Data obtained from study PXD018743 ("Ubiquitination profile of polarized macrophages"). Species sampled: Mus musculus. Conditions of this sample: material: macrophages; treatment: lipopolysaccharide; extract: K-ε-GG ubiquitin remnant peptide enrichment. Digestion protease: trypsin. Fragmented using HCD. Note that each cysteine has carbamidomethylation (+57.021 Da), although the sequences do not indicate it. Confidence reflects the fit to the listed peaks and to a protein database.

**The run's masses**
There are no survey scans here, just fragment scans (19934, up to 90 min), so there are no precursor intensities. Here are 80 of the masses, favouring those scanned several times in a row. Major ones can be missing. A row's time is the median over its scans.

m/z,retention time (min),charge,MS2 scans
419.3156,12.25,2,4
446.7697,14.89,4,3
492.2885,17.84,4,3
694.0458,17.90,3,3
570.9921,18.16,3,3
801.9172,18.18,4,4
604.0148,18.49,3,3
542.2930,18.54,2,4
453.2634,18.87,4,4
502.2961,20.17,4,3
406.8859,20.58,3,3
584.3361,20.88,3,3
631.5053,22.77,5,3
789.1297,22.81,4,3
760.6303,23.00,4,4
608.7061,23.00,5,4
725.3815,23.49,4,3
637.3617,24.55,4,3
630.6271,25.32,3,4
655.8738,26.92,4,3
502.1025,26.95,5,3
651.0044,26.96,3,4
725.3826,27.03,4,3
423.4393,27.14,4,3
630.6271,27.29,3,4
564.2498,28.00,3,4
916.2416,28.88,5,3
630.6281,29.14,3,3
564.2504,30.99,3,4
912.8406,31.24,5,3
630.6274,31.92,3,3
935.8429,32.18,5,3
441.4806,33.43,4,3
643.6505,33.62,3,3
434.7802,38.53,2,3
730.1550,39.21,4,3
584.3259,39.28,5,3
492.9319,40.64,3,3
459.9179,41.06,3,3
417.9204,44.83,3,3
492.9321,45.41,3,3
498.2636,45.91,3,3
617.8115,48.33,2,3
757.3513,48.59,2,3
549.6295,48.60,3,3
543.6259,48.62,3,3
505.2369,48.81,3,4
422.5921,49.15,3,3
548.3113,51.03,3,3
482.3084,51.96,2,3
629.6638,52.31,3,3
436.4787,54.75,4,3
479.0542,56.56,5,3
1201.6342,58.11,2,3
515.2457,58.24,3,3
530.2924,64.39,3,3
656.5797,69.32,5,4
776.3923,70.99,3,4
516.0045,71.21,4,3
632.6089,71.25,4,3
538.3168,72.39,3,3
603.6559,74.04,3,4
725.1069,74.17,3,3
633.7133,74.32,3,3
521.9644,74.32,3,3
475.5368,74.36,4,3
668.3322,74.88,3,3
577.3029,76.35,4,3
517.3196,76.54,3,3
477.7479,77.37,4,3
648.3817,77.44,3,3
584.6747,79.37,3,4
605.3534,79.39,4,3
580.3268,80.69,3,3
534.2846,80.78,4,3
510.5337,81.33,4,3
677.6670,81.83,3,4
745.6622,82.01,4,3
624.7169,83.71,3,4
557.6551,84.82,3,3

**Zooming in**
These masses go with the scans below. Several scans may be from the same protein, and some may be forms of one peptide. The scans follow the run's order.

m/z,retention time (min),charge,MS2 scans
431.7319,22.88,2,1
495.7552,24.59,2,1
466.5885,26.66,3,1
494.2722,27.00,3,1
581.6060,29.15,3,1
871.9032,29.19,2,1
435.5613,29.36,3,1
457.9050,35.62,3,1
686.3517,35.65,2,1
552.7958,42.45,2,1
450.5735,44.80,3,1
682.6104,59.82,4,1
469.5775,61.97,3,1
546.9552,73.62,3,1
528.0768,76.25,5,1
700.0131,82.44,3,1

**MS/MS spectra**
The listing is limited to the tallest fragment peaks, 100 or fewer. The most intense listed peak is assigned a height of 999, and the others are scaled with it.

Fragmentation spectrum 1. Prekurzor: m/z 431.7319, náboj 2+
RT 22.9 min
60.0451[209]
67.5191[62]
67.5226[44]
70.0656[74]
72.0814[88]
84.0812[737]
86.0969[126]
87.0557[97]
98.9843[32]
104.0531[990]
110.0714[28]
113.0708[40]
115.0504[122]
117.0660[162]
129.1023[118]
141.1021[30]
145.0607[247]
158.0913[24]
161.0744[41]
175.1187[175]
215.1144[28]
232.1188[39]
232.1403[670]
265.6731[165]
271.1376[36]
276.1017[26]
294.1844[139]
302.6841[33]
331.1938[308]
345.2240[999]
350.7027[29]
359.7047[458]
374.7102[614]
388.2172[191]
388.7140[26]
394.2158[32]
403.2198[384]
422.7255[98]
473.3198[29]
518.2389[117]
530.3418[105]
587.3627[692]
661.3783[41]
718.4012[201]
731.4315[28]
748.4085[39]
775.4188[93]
Fragment annotation:
175.1187 y1 +R
232.1403 y2 +G
345.2240 y3 +I
587.3627 y4 +K(+114.04)
294.1844 y4++
718.4012 y5 +M
359.7047 y5++
775.4188 y6 +G
388.2172 y6++
145.0607 b2 +SG
276.1017 b3 +M
518.2389 b4 +K(+114.04)
158.0913 y1-NH3
215.1144 y2-NH3
60.0451 a1
117.0660 a2
422.7255 parent-H2O++
86.0969 imm L/I
104.0531 imm M
Candidate: SGMK(+114.04)IGR [secure, 99%]
Protein: Small ribosomal subunit protein uS11 (Rps14, P62264)

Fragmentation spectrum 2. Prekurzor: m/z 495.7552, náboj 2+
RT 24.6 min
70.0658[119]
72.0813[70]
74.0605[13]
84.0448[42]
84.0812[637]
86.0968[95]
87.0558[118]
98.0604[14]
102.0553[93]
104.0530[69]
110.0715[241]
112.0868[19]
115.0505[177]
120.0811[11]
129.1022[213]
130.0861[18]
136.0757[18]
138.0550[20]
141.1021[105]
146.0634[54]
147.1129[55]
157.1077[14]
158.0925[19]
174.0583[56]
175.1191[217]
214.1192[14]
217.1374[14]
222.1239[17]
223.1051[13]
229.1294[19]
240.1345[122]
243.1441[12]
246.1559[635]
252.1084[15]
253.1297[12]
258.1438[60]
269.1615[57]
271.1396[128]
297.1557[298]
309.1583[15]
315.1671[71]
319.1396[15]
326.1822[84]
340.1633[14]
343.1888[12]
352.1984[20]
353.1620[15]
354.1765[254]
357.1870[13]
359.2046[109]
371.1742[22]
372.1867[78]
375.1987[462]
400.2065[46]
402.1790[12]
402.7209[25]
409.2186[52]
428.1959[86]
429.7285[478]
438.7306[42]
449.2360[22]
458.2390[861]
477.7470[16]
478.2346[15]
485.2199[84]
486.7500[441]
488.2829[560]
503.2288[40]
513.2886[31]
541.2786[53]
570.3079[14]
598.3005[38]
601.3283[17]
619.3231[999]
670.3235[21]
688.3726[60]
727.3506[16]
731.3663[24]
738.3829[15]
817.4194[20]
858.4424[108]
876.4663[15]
Fragment annotation:
175.1191 y1 +R
246.1559 y2 +A
375.1987 y3 +E
488.2829 y4 +L
619.3231 y5 +M
372.1867 b2 +EK(+114.04)
503.2288 b3 +M
157.1077 y1-H2O
158.0925 y1-NH3
229.1294 y2-NH3
357.1870 y3-H2O
354.1765 b2-H2O
485.2199 b3-H2O
598.3005 b4-H2O
727.3506 b5-H2O
102.0553 a1
486.7500 parent-H2O++
84.0448 imm E-H2O
86.0968 imm L/I
104.0530 imm M
112.0868 imm R-NH3
Candidate: EK(+114.04)MLEAR [secure, 99%]
Protein: Large neutral amino acids transporter small subunit 1 (Slc7a5, Q9Z127)

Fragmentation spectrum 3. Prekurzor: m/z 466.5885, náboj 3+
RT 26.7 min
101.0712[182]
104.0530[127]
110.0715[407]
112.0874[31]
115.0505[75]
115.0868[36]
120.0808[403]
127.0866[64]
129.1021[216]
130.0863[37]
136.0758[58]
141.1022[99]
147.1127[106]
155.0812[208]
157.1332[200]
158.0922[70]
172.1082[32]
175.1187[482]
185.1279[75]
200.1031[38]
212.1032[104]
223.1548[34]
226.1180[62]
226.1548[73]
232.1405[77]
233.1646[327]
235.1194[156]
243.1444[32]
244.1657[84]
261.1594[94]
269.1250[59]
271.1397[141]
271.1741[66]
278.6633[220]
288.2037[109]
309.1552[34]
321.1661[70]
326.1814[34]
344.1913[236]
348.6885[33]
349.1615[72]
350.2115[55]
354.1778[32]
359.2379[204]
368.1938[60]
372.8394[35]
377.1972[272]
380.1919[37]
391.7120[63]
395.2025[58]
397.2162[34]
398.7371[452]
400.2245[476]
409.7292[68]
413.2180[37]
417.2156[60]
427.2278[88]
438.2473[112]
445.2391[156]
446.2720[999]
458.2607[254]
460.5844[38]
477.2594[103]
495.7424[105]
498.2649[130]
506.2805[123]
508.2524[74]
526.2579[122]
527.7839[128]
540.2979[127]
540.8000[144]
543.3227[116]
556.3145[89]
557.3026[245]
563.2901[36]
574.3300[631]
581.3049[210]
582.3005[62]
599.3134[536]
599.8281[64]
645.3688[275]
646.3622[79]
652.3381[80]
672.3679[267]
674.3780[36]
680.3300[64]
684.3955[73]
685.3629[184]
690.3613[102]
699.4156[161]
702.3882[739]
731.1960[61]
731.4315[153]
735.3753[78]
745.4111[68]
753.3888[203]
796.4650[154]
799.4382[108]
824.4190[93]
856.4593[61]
Fragment annotation:
175.1187 y1 +R
288.2037 y2 +L
359.2379 y3 +A
446.2720 y4 +S
574.3300 y5 +Q
645.3688 y6 +A
702.3882 y7 +G
799.4382 y8 +P
400.2245 y8++
856.4593 y9 +G
477.2594 y10++ +P
527.7839 y11++ +T
344.1913 b2 +TK(+114.04)
445.2391 b3 +T
599.3134 b5 +PG
348.6885 b6++ +P
753.3888 b7 +G
377.1972 b7++
824.4190 b8 +A
158.0922 y1-NH3
271.1741 y2-NH3
556.3145 y5-H2O
557.3026 y5-NH3
278.6633 y5-H2O++
685.3629 y7-NH3
391.7120 y8-NH3++
326.1814 b2-H2O
427.2278 b3-H2O
581.3049 b5-H2O
735.3753 b7-H2O
368.1938 b7-H2O++
460.5844 parent-H2O+++
127.0866 int. PG-CO
155.0812 int. PG
157.1332 int. AL-CO
172.1082 int. AQ-CO
185.1279 int. AL
200.1031 int. AQ
212.1032 int. GPG
226.1180 int. PGA
309.1552 int. PGPG
354.1778 int. PGAQ
380.1919 int. PGPGA
498.2649 int. K(+114.04)TPG
508.2524 int. PGPGAQ
101.0712 imm Q
112.0874 imm R-NH3
Candidate: TK(+114.04)TPGPGAQSALR [secure, 99%]
Protein: Small ribosomal subunit protein uS11 (Rps14, P62264)

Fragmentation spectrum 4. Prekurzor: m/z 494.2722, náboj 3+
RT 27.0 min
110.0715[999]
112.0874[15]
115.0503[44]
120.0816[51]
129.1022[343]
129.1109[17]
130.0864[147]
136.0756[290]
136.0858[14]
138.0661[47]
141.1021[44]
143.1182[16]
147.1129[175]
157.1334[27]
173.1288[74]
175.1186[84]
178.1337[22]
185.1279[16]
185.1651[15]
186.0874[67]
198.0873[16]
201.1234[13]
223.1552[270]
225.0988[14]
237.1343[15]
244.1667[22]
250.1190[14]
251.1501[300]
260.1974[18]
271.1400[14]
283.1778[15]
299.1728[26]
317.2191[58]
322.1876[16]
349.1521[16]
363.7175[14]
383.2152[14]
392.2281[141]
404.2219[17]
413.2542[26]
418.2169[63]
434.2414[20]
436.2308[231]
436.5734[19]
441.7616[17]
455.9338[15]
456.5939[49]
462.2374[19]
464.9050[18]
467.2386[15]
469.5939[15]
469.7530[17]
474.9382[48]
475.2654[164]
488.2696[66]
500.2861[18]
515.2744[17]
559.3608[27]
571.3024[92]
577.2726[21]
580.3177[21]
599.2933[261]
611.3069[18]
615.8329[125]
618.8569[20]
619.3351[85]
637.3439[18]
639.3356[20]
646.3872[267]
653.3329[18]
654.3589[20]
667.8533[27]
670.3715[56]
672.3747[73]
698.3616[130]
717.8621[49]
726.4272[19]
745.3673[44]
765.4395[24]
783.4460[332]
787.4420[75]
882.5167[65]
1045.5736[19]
Fragment annotation:
147.1129 y1 +K
260.1974 y2 +L
317.2191 y3 +G
559.3608 y4 +K(+114.04)
646.3872 y5 +S
783.4460 y6 +H
392.2281 y6++
882.5167 y7 +V
441.7616 y7++
1045.5736 y8 +Y
580.3177 y9++ +N
615.8329 y10++ +A
672.3747 y11++ +L
251.1501 b2 +HL
322.1876 b3 +A
436.2308 b4 +N
599.2933 b5 +Y
698.3616 b6 +V
418.2169 b7++ +H
611.3069 b10++ +SK(+114.04)G
667.8533 b11++ +L
129.1022 y1-H2O
130.0864 y1-NH3
765.4395 y6-H2O
223.1552 a2
571.3024 a5
670.3715 a6
488.2696 parent-H2O+++
157.1334 int. LA-CO
185.1279 int. LA
186.0874 int. AN
225.0988 int. HS
237.1343 int. VH
299.1728 int. LAN
349.1521 int. ANY
413.2542 int. K(+114.04)GL
462.2374 int. LANY
467.2386 int. HSK(+114.04)
500.2861 int. SK(+114.04)GL
110.0715 imm H
136.0756 imm Y
Candidate: HLANYVHSK(+114.04)GLK [secure, 99%]
Protein: Alpha-galactosidase A (Gla, P51569)

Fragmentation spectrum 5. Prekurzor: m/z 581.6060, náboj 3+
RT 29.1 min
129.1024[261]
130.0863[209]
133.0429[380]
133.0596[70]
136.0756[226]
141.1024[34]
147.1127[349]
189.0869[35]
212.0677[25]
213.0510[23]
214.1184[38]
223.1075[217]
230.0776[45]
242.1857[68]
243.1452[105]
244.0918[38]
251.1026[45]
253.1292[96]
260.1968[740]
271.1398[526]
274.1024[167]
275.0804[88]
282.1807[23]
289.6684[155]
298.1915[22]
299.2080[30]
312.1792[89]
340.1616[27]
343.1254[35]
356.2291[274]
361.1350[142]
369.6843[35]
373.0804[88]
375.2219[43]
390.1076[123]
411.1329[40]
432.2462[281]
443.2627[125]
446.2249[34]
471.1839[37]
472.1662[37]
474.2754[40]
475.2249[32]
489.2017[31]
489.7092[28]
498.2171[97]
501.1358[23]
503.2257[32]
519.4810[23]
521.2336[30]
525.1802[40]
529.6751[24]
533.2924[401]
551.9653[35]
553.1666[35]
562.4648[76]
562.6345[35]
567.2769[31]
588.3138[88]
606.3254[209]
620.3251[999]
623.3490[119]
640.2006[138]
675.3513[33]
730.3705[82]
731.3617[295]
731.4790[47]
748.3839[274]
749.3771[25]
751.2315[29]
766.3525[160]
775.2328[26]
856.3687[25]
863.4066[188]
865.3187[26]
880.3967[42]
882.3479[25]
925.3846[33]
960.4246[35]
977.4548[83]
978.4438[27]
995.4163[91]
Fragment annotation:
147.1127 y1 +K
260.1968 y2 +I
375.2219 y3 +D
432.2462 y4 +G
533.2924 y5 +T
620.3251 y6 +S
748.3839 y7 +Q
863.4066 y8 +D
977.4548 y9 +N
356.2291 b2 +LK(+114.04)
443.2627 b3 +S
606.3254 b4 +Y
766.3525 b5 +C
880.3967 b6 +N
995.4163 b7 +D
498.2171 b7++
129.1024 y1-H2O
130.0863 y1-NH3
242.1857 y2-H2O
730.3705 y7-H2O
731.3617 y7-NH3
960.4246 y9-NH3
588.3138 b4-H2O
489.7092 b7-NH3++
189.0869 int. ST
223.1075 int. SY-CO
230.0776 int. ND
244.0918 int. DQ
251.1026 int. SY
274.1024 int. TGD
275.0804 int. CN
361.1350 int. STGD
390.1076 int. CND
411.1329 int. SYC
525.1802 int. SYCN
133.0429 imm C(cam)
136.0756 imm Y
Candidate: LK(+114.04)SYCNDQSTGDIK [secure, 99%]
Protein: Hypoxanthine-guanine phosphoribosyltransferase (Hprt1, P00493)

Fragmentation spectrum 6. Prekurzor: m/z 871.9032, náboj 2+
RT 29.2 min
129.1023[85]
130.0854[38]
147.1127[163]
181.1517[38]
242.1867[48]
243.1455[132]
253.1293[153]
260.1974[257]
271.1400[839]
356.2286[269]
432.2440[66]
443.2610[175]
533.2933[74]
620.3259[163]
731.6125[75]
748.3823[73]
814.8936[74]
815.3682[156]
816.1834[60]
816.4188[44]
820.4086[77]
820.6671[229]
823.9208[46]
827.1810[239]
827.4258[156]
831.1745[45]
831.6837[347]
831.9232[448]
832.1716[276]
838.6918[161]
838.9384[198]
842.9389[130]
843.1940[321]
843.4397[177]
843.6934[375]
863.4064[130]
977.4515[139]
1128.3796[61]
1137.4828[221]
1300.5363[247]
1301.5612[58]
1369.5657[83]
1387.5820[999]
The same neutral mass as scan 5, in a different charge state and at about the same time. Recurring here: scan 5's y1, y2, y4, y5, y6, y7, y8 and y9.
Fragment annotation:
147.1127 y1 +K
260.1974 y2 +I
432.2440 y4 +GD
533.2933 y5 +T
620.3259 y6 +S
748.3823 y7 +Q
863.4064 y8 +D
977.4515 y9 +N
1137.4828 y10 +C
1300.5363 y11 +Y
1387.5820 y12 +S
815.3682 y13++ +K(+114.04)
356.2286 b2 +LK(+114.04)
443.2610 b3 +S
129.1023 y1-H2O
130.0854 y1-NH3
242.1867 y2-H2O
1369.5657 y12-H2O
Candidate: LK(+114.04)SYCNDQSTGDIK [secure, 99%]
Protein: Hypoxanthine-guanine phosphoribosyltransferase (Hprt1, P00493)

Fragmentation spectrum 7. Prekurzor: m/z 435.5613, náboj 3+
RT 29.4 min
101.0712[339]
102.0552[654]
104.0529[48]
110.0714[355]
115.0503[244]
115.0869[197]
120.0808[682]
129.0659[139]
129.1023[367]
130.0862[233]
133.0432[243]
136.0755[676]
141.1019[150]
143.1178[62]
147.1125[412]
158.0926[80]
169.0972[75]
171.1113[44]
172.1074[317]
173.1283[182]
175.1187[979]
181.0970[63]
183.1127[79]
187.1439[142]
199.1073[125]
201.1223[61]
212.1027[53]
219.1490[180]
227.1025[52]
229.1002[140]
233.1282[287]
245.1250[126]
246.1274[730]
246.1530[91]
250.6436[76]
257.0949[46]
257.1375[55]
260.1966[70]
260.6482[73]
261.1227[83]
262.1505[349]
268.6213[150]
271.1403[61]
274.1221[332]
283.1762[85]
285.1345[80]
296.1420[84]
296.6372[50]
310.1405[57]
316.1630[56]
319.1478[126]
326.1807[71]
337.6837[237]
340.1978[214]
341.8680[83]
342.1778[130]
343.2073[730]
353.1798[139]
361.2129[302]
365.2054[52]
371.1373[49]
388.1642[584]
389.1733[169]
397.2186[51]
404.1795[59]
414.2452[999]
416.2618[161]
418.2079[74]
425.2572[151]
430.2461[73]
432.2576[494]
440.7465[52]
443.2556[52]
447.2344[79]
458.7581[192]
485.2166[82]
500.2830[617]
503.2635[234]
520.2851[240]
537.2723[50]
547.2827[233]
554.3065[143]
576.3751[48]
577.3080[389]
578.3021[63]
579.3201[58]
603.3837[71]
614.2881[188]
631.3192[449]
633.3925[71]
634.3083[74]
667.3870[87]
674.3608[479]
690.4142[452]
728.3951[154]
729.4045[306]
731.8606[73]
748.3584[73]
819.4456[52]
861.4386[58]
Fragment annotation:
175.1187 y1 +R
246.1530 y2 +A
343.2073 y3 +P
172.1074 y3++
414.2452 y4 +A
577.3080 y5 +Y
674.3608 y6 +P
337.6837 y6++
340.1978 b2 +K(+114.04)P
503.2635 b3 +Y
631.3192 b4 +Q
316.1630 b4++
158.0926 y1-NH3
326.1807 y3-NH3
397.2186 y4-NH3
614.2881 b4-NH3
101.0712 imm Q
136.0755 imm Y
Candidate: K(+114.04)PYQPYAPAR [secure, 99%]
Protein: T-cell-specific surface glycoprotein CD28 (Cd28, P31041)

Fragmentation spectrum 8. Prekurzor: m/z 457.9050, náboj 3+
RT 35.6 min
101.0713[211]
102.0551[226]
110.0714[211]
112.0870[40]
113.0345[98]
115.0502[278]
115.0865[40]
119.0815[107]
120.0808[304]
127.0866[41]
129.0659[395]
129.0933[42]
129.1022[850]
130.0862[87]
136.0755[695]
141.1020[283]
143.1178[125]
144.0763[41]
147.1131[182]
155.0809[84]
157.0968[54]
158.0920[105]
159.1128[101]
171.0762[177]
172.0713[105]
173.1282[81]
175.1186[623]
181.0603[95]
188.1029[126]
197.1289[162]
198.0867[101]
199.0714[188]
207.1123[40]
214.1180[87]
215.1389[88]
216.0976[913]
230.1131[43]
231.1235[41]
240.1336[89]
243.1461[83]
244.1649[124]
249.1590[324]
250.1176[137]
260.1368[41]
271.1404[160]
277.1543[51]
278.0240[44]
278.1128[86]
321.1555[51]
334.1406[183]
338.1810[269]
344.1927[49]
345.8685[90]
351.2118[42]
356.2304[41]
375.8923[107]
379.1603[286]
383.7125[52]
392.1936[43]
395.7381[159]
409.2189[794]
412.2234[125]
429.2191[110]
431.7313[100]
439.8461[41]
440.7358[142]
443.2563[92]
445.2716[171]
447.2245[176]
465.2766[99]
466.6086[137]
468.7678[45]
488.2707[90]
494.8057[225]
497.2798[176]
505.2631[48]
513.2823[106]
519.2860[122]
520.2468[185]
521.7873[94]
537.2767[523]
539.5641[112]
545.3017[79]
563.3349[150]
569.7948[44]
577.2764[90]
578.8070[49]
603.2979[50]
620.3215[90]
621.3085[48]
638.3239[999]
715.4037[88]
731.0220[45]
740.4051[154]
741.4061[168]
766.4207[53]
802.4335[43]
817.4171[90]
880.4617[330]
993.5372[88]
Fragment annotation:
175.1186 y1 +R
338.1810 y2 +Y
409.2189 y3 +A
537.2767 y4 +Q
638.3239 y5 +T
880.4617 y6 +K(+114.04)
440.7358 y6++
993.5372 y7 +L
497.2798 y7++
578.8070 y8++ +Y
216.0976 b2 +TN
379.1603 b3 +Y
158.0920 y1-NH3
321.1555 y2-NH3
392.1936 y3-NH3
520.2468 y4-NH3
431.7313 y6-H2O++
488.2707 y7-H2O++
198.0867 b2-H2O
199.0714 b2-NH3
817.4171 b6-H2O
188.1029 a2
230.1131 int. TQ
249.1590 int. YL-CO
250.1176 int. NY-CO
277.1543 int. YL
278.1128 int. NY
344.1927 int. K(+114.04)T
356.2304 int. LK(+114.04)
101.0713 imm Q
112.0870 imm R-NH3
136.0755 imm Y
Candidate: TNYLK(+114.04)TQAYR [secure, 99%]
Protein: Mitochondrial amidoxime reducing component 2 (Mtarc2, Q922Q1)

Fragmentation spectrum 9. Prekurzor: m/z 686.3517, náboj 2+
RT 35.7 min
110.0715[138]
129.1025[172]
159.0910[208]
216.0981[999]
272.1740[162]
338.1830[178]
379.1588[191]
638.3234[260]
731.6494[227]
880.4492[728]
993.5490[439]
Same neutral mass as scan 8, in a different charge state and at about the same time. The peaks in common include that scan's b2, b3, y2, y5, y6 and y7.
Fragment annotation:
338.1830 y2 +YR
638.3234 y5 +TQA
880.4492 y6 +K(+114.04)
993.5490 y7 +L
216.0981 b2 +TN
379.1588 b3 +Y
Candidate: TNYLK(+114.04)TQAYR [secure, 99%]
Protein: Mitochondrial amidoxime reducing component 2 (Mtarc2, Q922Q1)

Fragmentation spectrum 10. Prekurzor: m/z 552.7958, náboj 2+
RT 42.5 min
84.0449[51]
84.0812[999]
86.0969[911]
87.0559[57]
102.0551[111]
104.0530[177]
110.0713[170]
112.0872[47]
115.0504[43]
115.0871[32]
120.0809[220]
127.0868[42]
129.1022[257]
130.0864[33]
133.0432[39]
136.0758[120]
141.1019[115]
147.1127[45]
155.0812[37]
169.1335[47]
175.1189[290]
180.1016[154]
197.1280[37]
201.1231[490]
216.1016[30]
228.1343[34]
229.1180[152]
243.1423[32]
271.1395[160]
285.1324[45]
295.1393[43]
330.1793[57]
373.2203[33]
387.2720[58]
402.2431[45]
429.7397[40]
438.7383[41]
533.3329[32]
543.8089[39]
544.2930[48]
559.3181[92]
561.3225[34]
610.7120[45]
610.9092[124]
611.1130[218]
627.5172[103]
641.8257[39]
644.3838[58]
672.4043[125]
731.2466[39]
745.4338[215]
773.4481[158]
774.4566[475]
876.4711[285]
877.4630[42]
Fragment annotation:
175.1189 y1 +R
402.2431 y3 +LN
644.3838 y4 +K(+114.04)
745.4338 y5 +T
373.2203 y5++
876.4711 y6 +M
438.7383 y6++
229.1180 b2 +DI
429.7397 y6-H2O++
201.1231 a2
86.0969 imm L/I
87.0559 imm N
104.0530 imm M
112.0872 imm R-NH3
Candidate: DIMTK(+114.04)LNR [favoured, 70%] / something unlisted [outside chance, 30%]
Protein: Ras-related protein Rab-8B (Rab8b, P61028), if the peptide is right

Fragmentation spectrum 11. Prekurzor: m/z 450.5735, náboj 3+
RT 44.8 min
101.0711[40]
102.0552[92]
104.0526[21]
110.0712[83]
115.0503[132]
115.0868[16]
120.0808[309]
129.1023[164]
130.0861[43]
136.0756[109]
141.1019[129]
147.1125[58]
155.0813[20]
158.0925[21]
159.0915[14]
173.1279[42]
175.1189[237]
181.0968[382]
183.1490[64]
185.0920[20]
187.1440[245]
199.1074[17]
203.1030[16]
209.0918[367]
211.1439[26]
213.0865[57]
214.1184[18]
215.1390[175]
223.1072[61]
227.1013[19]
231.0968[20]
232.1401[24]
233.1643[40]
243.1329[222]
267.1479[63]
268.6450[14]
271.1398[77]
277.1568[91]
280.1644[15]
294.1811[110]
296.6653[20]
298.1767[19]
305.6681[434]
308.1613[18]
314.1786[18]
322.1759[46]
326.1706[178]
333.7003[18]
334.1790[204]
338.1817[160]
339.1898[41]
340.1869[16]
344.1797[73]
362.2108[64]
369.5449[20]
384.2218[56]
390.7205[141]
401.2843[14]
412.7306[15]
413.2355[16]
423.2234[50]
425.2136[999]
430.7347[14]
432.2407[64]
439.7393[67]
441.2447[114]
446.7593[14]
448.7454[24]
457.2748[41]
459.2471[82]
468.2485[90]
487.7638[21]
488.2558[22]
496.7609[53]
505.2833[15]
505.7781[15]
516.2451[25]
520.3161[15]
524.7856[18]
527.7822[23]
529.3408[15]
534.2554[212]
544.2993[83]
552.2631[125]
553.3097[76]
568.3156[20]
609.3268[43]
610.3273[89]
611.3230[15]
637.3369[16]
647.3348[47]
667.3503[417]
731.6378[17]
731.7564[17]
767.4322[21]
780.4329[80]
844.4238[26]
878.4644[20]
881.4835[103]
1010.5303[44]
Fragment annotation:
175.1189 y1 +R
338.1817 y2 +Y
425.2136 y3 +S
667.3503 y4 +K(+114.04)
334.1790 y4++
780.4329 y5 +L
390.7205 y5++
881.4835 y6 +T
441.2447 y6++
1010.5303 y7 +E
227.1013 b2 +EP
340.1869 b3 +L
158.0925 y1-NH3
432.2407 y6-H2O++
496.7609 y7-H2O++
209.0918 b2-H2O
322.1759 b3-H2O
552.2631 b5-H2O
102.0552 a1
199.1074 a2
183.1490 int. PL-CO
187.1440 int. TL-CO
203.1030 int. ET-CO
211.1439 int. PL
213.0865 int. ET-H2O
215.1390 int. TL
231.0968 int. ET
243.1329 int. LE
326.1706 int. LET-H2O
344.1797 int. LET
457.2748 int. TLK(+114.04)
136.0756 imm Y
Candidate: EPLETLK(+114.04)SYR [secure, 99%]
Protein: Mitochondrial amidoxime reducing component 2 (Mtarc2, Q922Q1) (or a close relative)

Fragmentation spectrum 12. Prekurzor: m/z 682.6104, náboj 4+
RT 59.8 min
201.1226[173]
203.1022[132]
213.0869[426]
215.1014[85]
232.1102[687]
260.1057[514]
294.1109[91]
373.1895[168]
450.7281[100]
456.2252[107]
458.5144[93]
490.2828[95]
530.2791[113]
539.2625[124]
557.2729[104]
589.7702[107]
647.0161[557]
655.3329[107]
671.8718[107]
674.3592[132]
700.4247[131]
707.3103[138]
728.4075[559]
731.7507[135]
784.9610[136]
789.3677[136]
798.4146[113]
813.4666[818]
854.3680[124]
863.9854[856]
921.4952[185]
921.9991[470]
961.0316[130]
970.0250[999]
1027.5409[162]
Fragment annotation:
490.2828 y4
700.4247 y6 +PL
671.8718 y10++
728.4075 y11++ +I
784.9610 y12++ +I
813.4666 y13++ +G
863.9854 y14++ +T
921.4952 y15++ +D
970.0250 y16++ +P
647.0161 y16+++
1027.5409 y17++ +D
260.1057 b2 +CV
373.1895 b3 +L
674.3592 b6 +TTV
789.3677 b7 +D
961.0316 y16-H2O++
456.2252 b4-H2O
557.2729 b5-H2O
232.1102 a2
201.1226 int. TV
203.1022 int. TT
213.0869 int. DP
215.1014 int. VD
Candidate: CVLTTVDPDTGIIDRK(+114.04)EPLETLK [secure, 99%]
Protein: Mitochondrial amidoxime reducing component 2 (Mtarc2, Q922Q1)

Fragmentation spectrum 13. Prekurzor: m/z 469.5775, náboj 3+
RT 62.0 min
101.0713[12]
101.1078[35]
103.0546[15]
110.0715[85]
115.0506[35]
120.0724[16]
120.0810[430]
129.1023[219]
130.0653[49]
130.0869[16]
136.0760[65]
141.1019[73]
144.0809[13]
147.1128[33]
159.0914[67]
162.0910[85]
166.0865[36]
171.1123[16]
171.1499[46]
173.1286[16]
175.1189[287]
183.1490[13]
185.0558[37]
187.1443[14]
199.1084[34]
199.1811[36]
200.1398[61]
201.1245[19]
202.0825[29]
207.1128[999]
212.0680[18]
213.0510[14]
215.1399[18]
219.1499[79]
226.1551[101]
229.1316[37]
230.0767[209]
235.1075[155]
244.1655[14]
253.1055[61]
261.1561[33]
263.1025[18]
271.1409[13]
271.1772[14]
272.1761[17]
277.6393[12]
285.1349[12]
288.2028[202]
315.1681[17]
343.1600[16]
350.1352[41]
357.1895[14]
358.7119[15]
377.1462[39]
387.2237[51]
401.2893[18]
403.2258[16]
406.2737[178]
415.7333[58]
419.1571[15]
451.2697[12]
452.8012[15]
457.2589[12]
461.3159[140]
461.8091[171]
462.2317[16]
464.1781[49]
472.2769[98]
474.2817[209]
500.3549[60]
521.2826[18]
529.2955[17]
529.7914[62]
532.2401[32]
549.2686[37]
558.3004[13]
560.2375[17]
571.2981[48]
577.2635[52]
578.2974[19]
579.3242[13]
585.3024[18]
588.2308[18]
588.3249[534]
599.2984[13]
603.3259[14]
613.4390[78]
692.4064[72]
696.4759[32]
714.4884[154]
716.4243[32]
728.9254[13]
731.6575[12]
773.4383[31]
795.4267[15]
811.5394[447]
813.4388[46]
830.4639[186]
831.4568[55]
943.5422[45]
Fragment annotation:
175.1189 y1 +R
288.2028 y2 +I
474.2817 y3 +W
588.3249 y4 +N
830.4639 y5 +K(+114.04)
415.7333 y5++
943.5422 y6 +I
472.2769 y6++
529.2955 y7++ +N
235.1075 b2 +SF
350.1352 b3 +D
464.1781 b4 +N
577.2635 b5 +I
271.1772 y2-NH3
457.2589 y3-NH3
229.1316 y3-NH3++
571.2981 y4-NH3
813.4388 y5-NH3
578.2974 y8-NH3++
560.2375 b5-NH3
207.1128 a2
549.2686 a5
202.0825 int. DN-CO
230.0767 int. DN
263.1025 int. FD
343.1600 int. DNI
357.1895 int. K(+114.04)N
377.1462 int. FDN
585.3024 int. DNIK(+114.04)
120.0810 imm F
159.0914 imm W
Candidate: SFDNIK(+114.04)NWIR [secure, 99%]
Protein: Ras-related protein Rab-8B (Rab8b, P61028)

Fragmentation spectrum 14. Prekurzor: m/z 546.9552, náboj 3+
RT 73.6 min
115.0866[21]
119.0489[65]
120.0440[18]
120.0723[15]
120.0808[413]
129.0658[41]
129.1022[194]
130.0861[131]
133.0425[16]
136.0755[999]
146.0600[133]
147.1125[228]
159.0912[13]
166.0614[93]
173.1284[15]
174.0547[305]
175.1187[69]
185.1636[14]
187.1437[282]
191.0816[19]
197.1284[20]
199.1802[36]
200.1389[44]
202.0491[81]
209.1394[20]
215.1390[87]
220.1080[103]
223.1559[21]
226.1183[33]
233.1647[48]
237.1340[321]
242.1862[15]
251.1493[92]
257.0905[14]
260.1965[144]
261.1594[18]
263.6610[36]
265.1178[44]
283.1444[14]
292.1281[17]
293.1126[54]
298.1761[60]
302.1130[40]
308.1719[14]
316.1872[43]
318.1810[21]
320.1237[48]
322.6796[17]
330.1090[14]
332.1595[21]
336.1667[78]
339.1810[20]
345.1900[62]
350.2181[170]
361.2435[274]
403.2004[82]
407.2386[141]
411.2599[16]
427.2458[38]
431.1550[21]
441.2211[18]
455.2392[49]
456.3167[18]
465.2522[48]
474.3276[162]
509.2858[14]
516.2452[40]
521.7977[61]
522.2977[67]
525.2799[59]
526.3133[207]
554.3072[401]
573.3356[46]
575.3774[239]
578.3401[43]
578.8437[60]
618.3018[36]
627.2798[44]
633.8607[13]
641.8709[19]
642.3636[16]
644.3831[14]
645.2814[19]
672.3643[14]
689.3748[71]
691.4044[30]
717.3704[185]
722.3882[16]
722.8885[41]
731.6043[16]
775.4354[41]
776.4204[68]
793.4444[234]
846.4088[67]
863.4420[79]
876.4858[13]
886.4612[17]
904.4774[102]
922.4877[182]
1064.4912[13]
Fragment annotation:
147.1125 y1 +K
260.1965 y2 +L
361.2435 y3 +T
474.3276 y4 +L
575.3774 y5 +T
793.4444 y6 +W(+31.99)
922.4877 y7 +E
237.1340 b2 +VH
350.2181 b3 +L
407.2386 b4 +G
554.3072 b5 +F
717.3704 b6 +Y
846.4088 b7 +E
1064.4912 b8 +W(+31.99)
129.1022 y1-H2O
130.0861 y1-NH3
242.1862 y2-H2O
456.3167 y4-H2O
775.4354 y6-H2O
776.4204 y6-NH3
904.4774 y7-H2O
209.1394 a2
526.3133 a5
689.3748 a6
187.1437 int. TL-CO
197.1284 int. TL-H2O
215.1390 int. TL
223.1559 int. HL-CO
251.1493 int. HL
265.1178 int. YE-CO
292.1281 int. W(+31.99)T-CO
293.1126 int. YE
298.1761 int. TLT-H2O
302.1130 int. W(+31.99)T-H2O
308.1719 int. HLG
316.1872 int. TLT
318.1810 int. LGF
320.1237 int. W(+31.99)T
455.2392 int. HLGF
120.0808 imm F
136.0755 imm Y
159.0912 imm W
Candidate: VHLGFYEW(+31.99)TLTLK [probable, 90%]
Protein: Alpha-galactosidase A (Gla, P51569)

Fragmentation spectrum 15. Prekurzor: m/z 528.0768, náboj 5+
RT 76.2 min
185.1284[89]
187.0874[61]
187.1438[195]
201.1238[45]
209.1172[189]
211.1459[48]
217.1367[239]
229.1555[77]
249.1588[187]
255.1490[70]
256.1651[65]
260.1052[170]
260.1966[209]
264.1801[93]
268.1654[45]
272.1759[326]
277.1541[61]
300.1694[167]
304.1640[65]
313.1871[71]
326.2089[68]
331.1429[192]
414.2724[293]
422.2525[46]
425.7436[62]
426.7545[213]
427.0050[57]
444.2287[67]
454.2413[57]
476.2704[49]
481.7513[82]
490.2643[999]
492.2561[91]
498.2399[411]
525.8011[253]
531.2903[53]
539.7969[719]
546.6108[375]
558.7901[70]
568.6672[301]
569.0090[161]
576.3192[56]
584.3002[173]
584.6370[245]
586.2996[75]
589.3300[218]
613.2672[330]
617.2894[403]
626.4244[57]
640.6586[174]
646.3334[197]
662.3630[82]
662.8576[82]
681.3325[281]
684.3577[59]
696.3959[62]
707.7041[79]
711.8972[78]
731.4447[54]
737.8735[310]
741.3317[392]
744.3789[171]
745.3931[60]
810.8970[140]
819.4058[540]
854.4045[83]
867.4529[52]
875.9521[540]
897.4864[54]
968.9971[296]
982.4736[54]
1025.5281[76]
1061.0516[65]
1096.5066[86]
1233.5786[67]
Fragment annotation:
304.1640 y2 +ER
498.2399 y4 +GH
613.2672 y5 +D
741.3317 y6 +Q
854.4045 y7 +L
982.4736 y8 +Q
1096.5066 y9 +N
1233.5786 y10 +H
617.2894 y10++
681.3325 y11++ +K
737.8735 y12++ +I
492.2561 y12+++
819.4058 y13++ +Y
546.6108 y13+++
875.9521 y14++ +L
584.3002 y14+++
968.9971 y15++ +W
646.3334 y15+++
1025.5281 y16++ +L
1061.0516 y17++ +A
707.7041 y17+++
256.1651 b3 +AAI
586.2996 b6 +MQA
810.8970 y13-NH3++
867.4529 b8-H2O
185.1284 int. AI
249.1588 int. LY-CO
260.1052 int. MQ
272.1759 int. LW-CO
277.1541 int. LY
300.1694 int. LW
313.1871 int. QAL
331.1429 int. MQA
444.2287 int. AIMQ
576.3192 int. LWLY
584.6370 y14+++ isotope
Candidate: AAIMQALWLYIKHNQLQDGHER with an M+1 precursor [secure, 99%]
Protein: SWI/SNF-related matrix-associated actin-dependent regulator of chromatin subfamily D member 2 (Smarcd2, Q99JR8)

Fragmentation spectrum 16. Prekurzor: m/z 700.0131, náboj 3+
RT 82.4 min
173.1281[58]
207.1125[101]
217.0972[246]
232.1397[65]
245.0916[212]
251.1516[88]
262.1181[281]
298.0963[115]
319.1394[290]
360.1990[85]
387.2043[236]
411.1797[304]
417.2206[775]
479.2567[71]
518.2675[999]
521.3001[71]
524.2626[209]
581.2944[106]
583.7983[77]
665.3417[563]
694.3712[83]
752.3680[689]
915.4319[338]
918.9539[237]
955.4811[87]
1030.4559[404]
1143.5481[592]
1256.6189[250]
Fragment annotation:
232.1397 y2 +GR
360.1990 y4 +GA
417.2206 y5 +G
518.2675 y6 +T
665.3417 y7 +F
752.3680 y8 +S
915.4319 y9 +Y
1030.4559 y10 +D
1143.5481 y11 +L
1256.6189 y12 +I
918.9539 y17++
262.1181 b2 +FN
319.1394 b3 +G
955.4811 b8
245.0916 b2-NH3
251.1516 int. HI
298.0963 int. CH
387.2043 int. LLC
411.1797 int. LCH
524.2626 int. LLCH
Candidate: FNGLLCHILDYSFTGGAGR [secure, 99%]
Protein: Neurogenic locus notch homolog protein 1 (Notch1, Q01705)

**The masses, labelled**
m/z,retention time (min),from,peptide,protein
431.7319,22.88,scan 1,SGMK(+114.04)IGR,Rps14
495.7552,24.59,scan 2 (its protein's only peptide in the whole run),EK(+114.04)MLEAR,Slc7a5 (rests on one peptide)
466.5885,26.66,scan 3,TK(+114.04)TPGPGAQSALR,Rps14
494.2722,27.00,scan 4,HLANYVHSK(+114.04)GLK,Gla
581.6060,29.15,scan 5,LK(+114.04)SYCNDQSTGDIK,Hprt1
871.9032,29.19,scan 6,LK(+114.04)SYCNDQSTGDIK,Hprt1
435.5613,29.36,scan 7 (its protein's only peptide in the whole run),K(+114.04)PYQPYAPAR,Cd28 (rests on one peptide)
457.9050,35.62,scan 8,TNYLK(+114.04)TQAYR,Mtarc2
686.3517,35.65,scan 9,TNYLK(+114.04)TQAYR,Mtarc2
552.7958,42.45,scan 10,DIMTK(+114.04)LNR (uncertain),"Rab8b, if the peptide is right"
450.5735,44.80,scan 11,EPLETLK(+114.04)SYR,Mtarc2 (or a close relative)
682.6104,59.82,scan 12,CVLTTVDPDTGIIDRK(+114.04)EPLETLK,Mtarc2
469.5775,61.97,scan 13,SFDNIK(+114.04)NWIR,Rab8b
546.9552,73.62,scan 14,VHLGFYEW(+31.99)TLTLK,Gla
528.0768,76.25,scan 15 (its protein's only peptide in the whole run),AAIMQALWLYIKHNQLQDGHER with an M+1 precursor,Smarcd2 (rests on one peptide)
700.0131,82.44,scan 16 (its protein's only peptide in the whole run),FNGLLCHILDYSFTGGAGR,Notch1 (rests on one peptide)

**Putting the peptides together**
- Scans 1 and 3: 2 peptides of Small ribosomal subunit protein uS11 (Rps14, P62264). These scans cover residues 105-117 and 122-128 of its 151 residues.
- Scans 4 and 14: 2 peptides of Alpha-galactosidase A (Gla, P51569). These scans cover residues 119-130 and 392-404 of its 419 residues.
- Scans 8, 9, 11 and 12: 3 peptides of Mitochondrial amidoxime reducing component 2 (Mtarc2, Q922Q1). These scans cover residues 169-178 and 274-299 of its 338 residues. 1 of the peptides could also come from a close relative.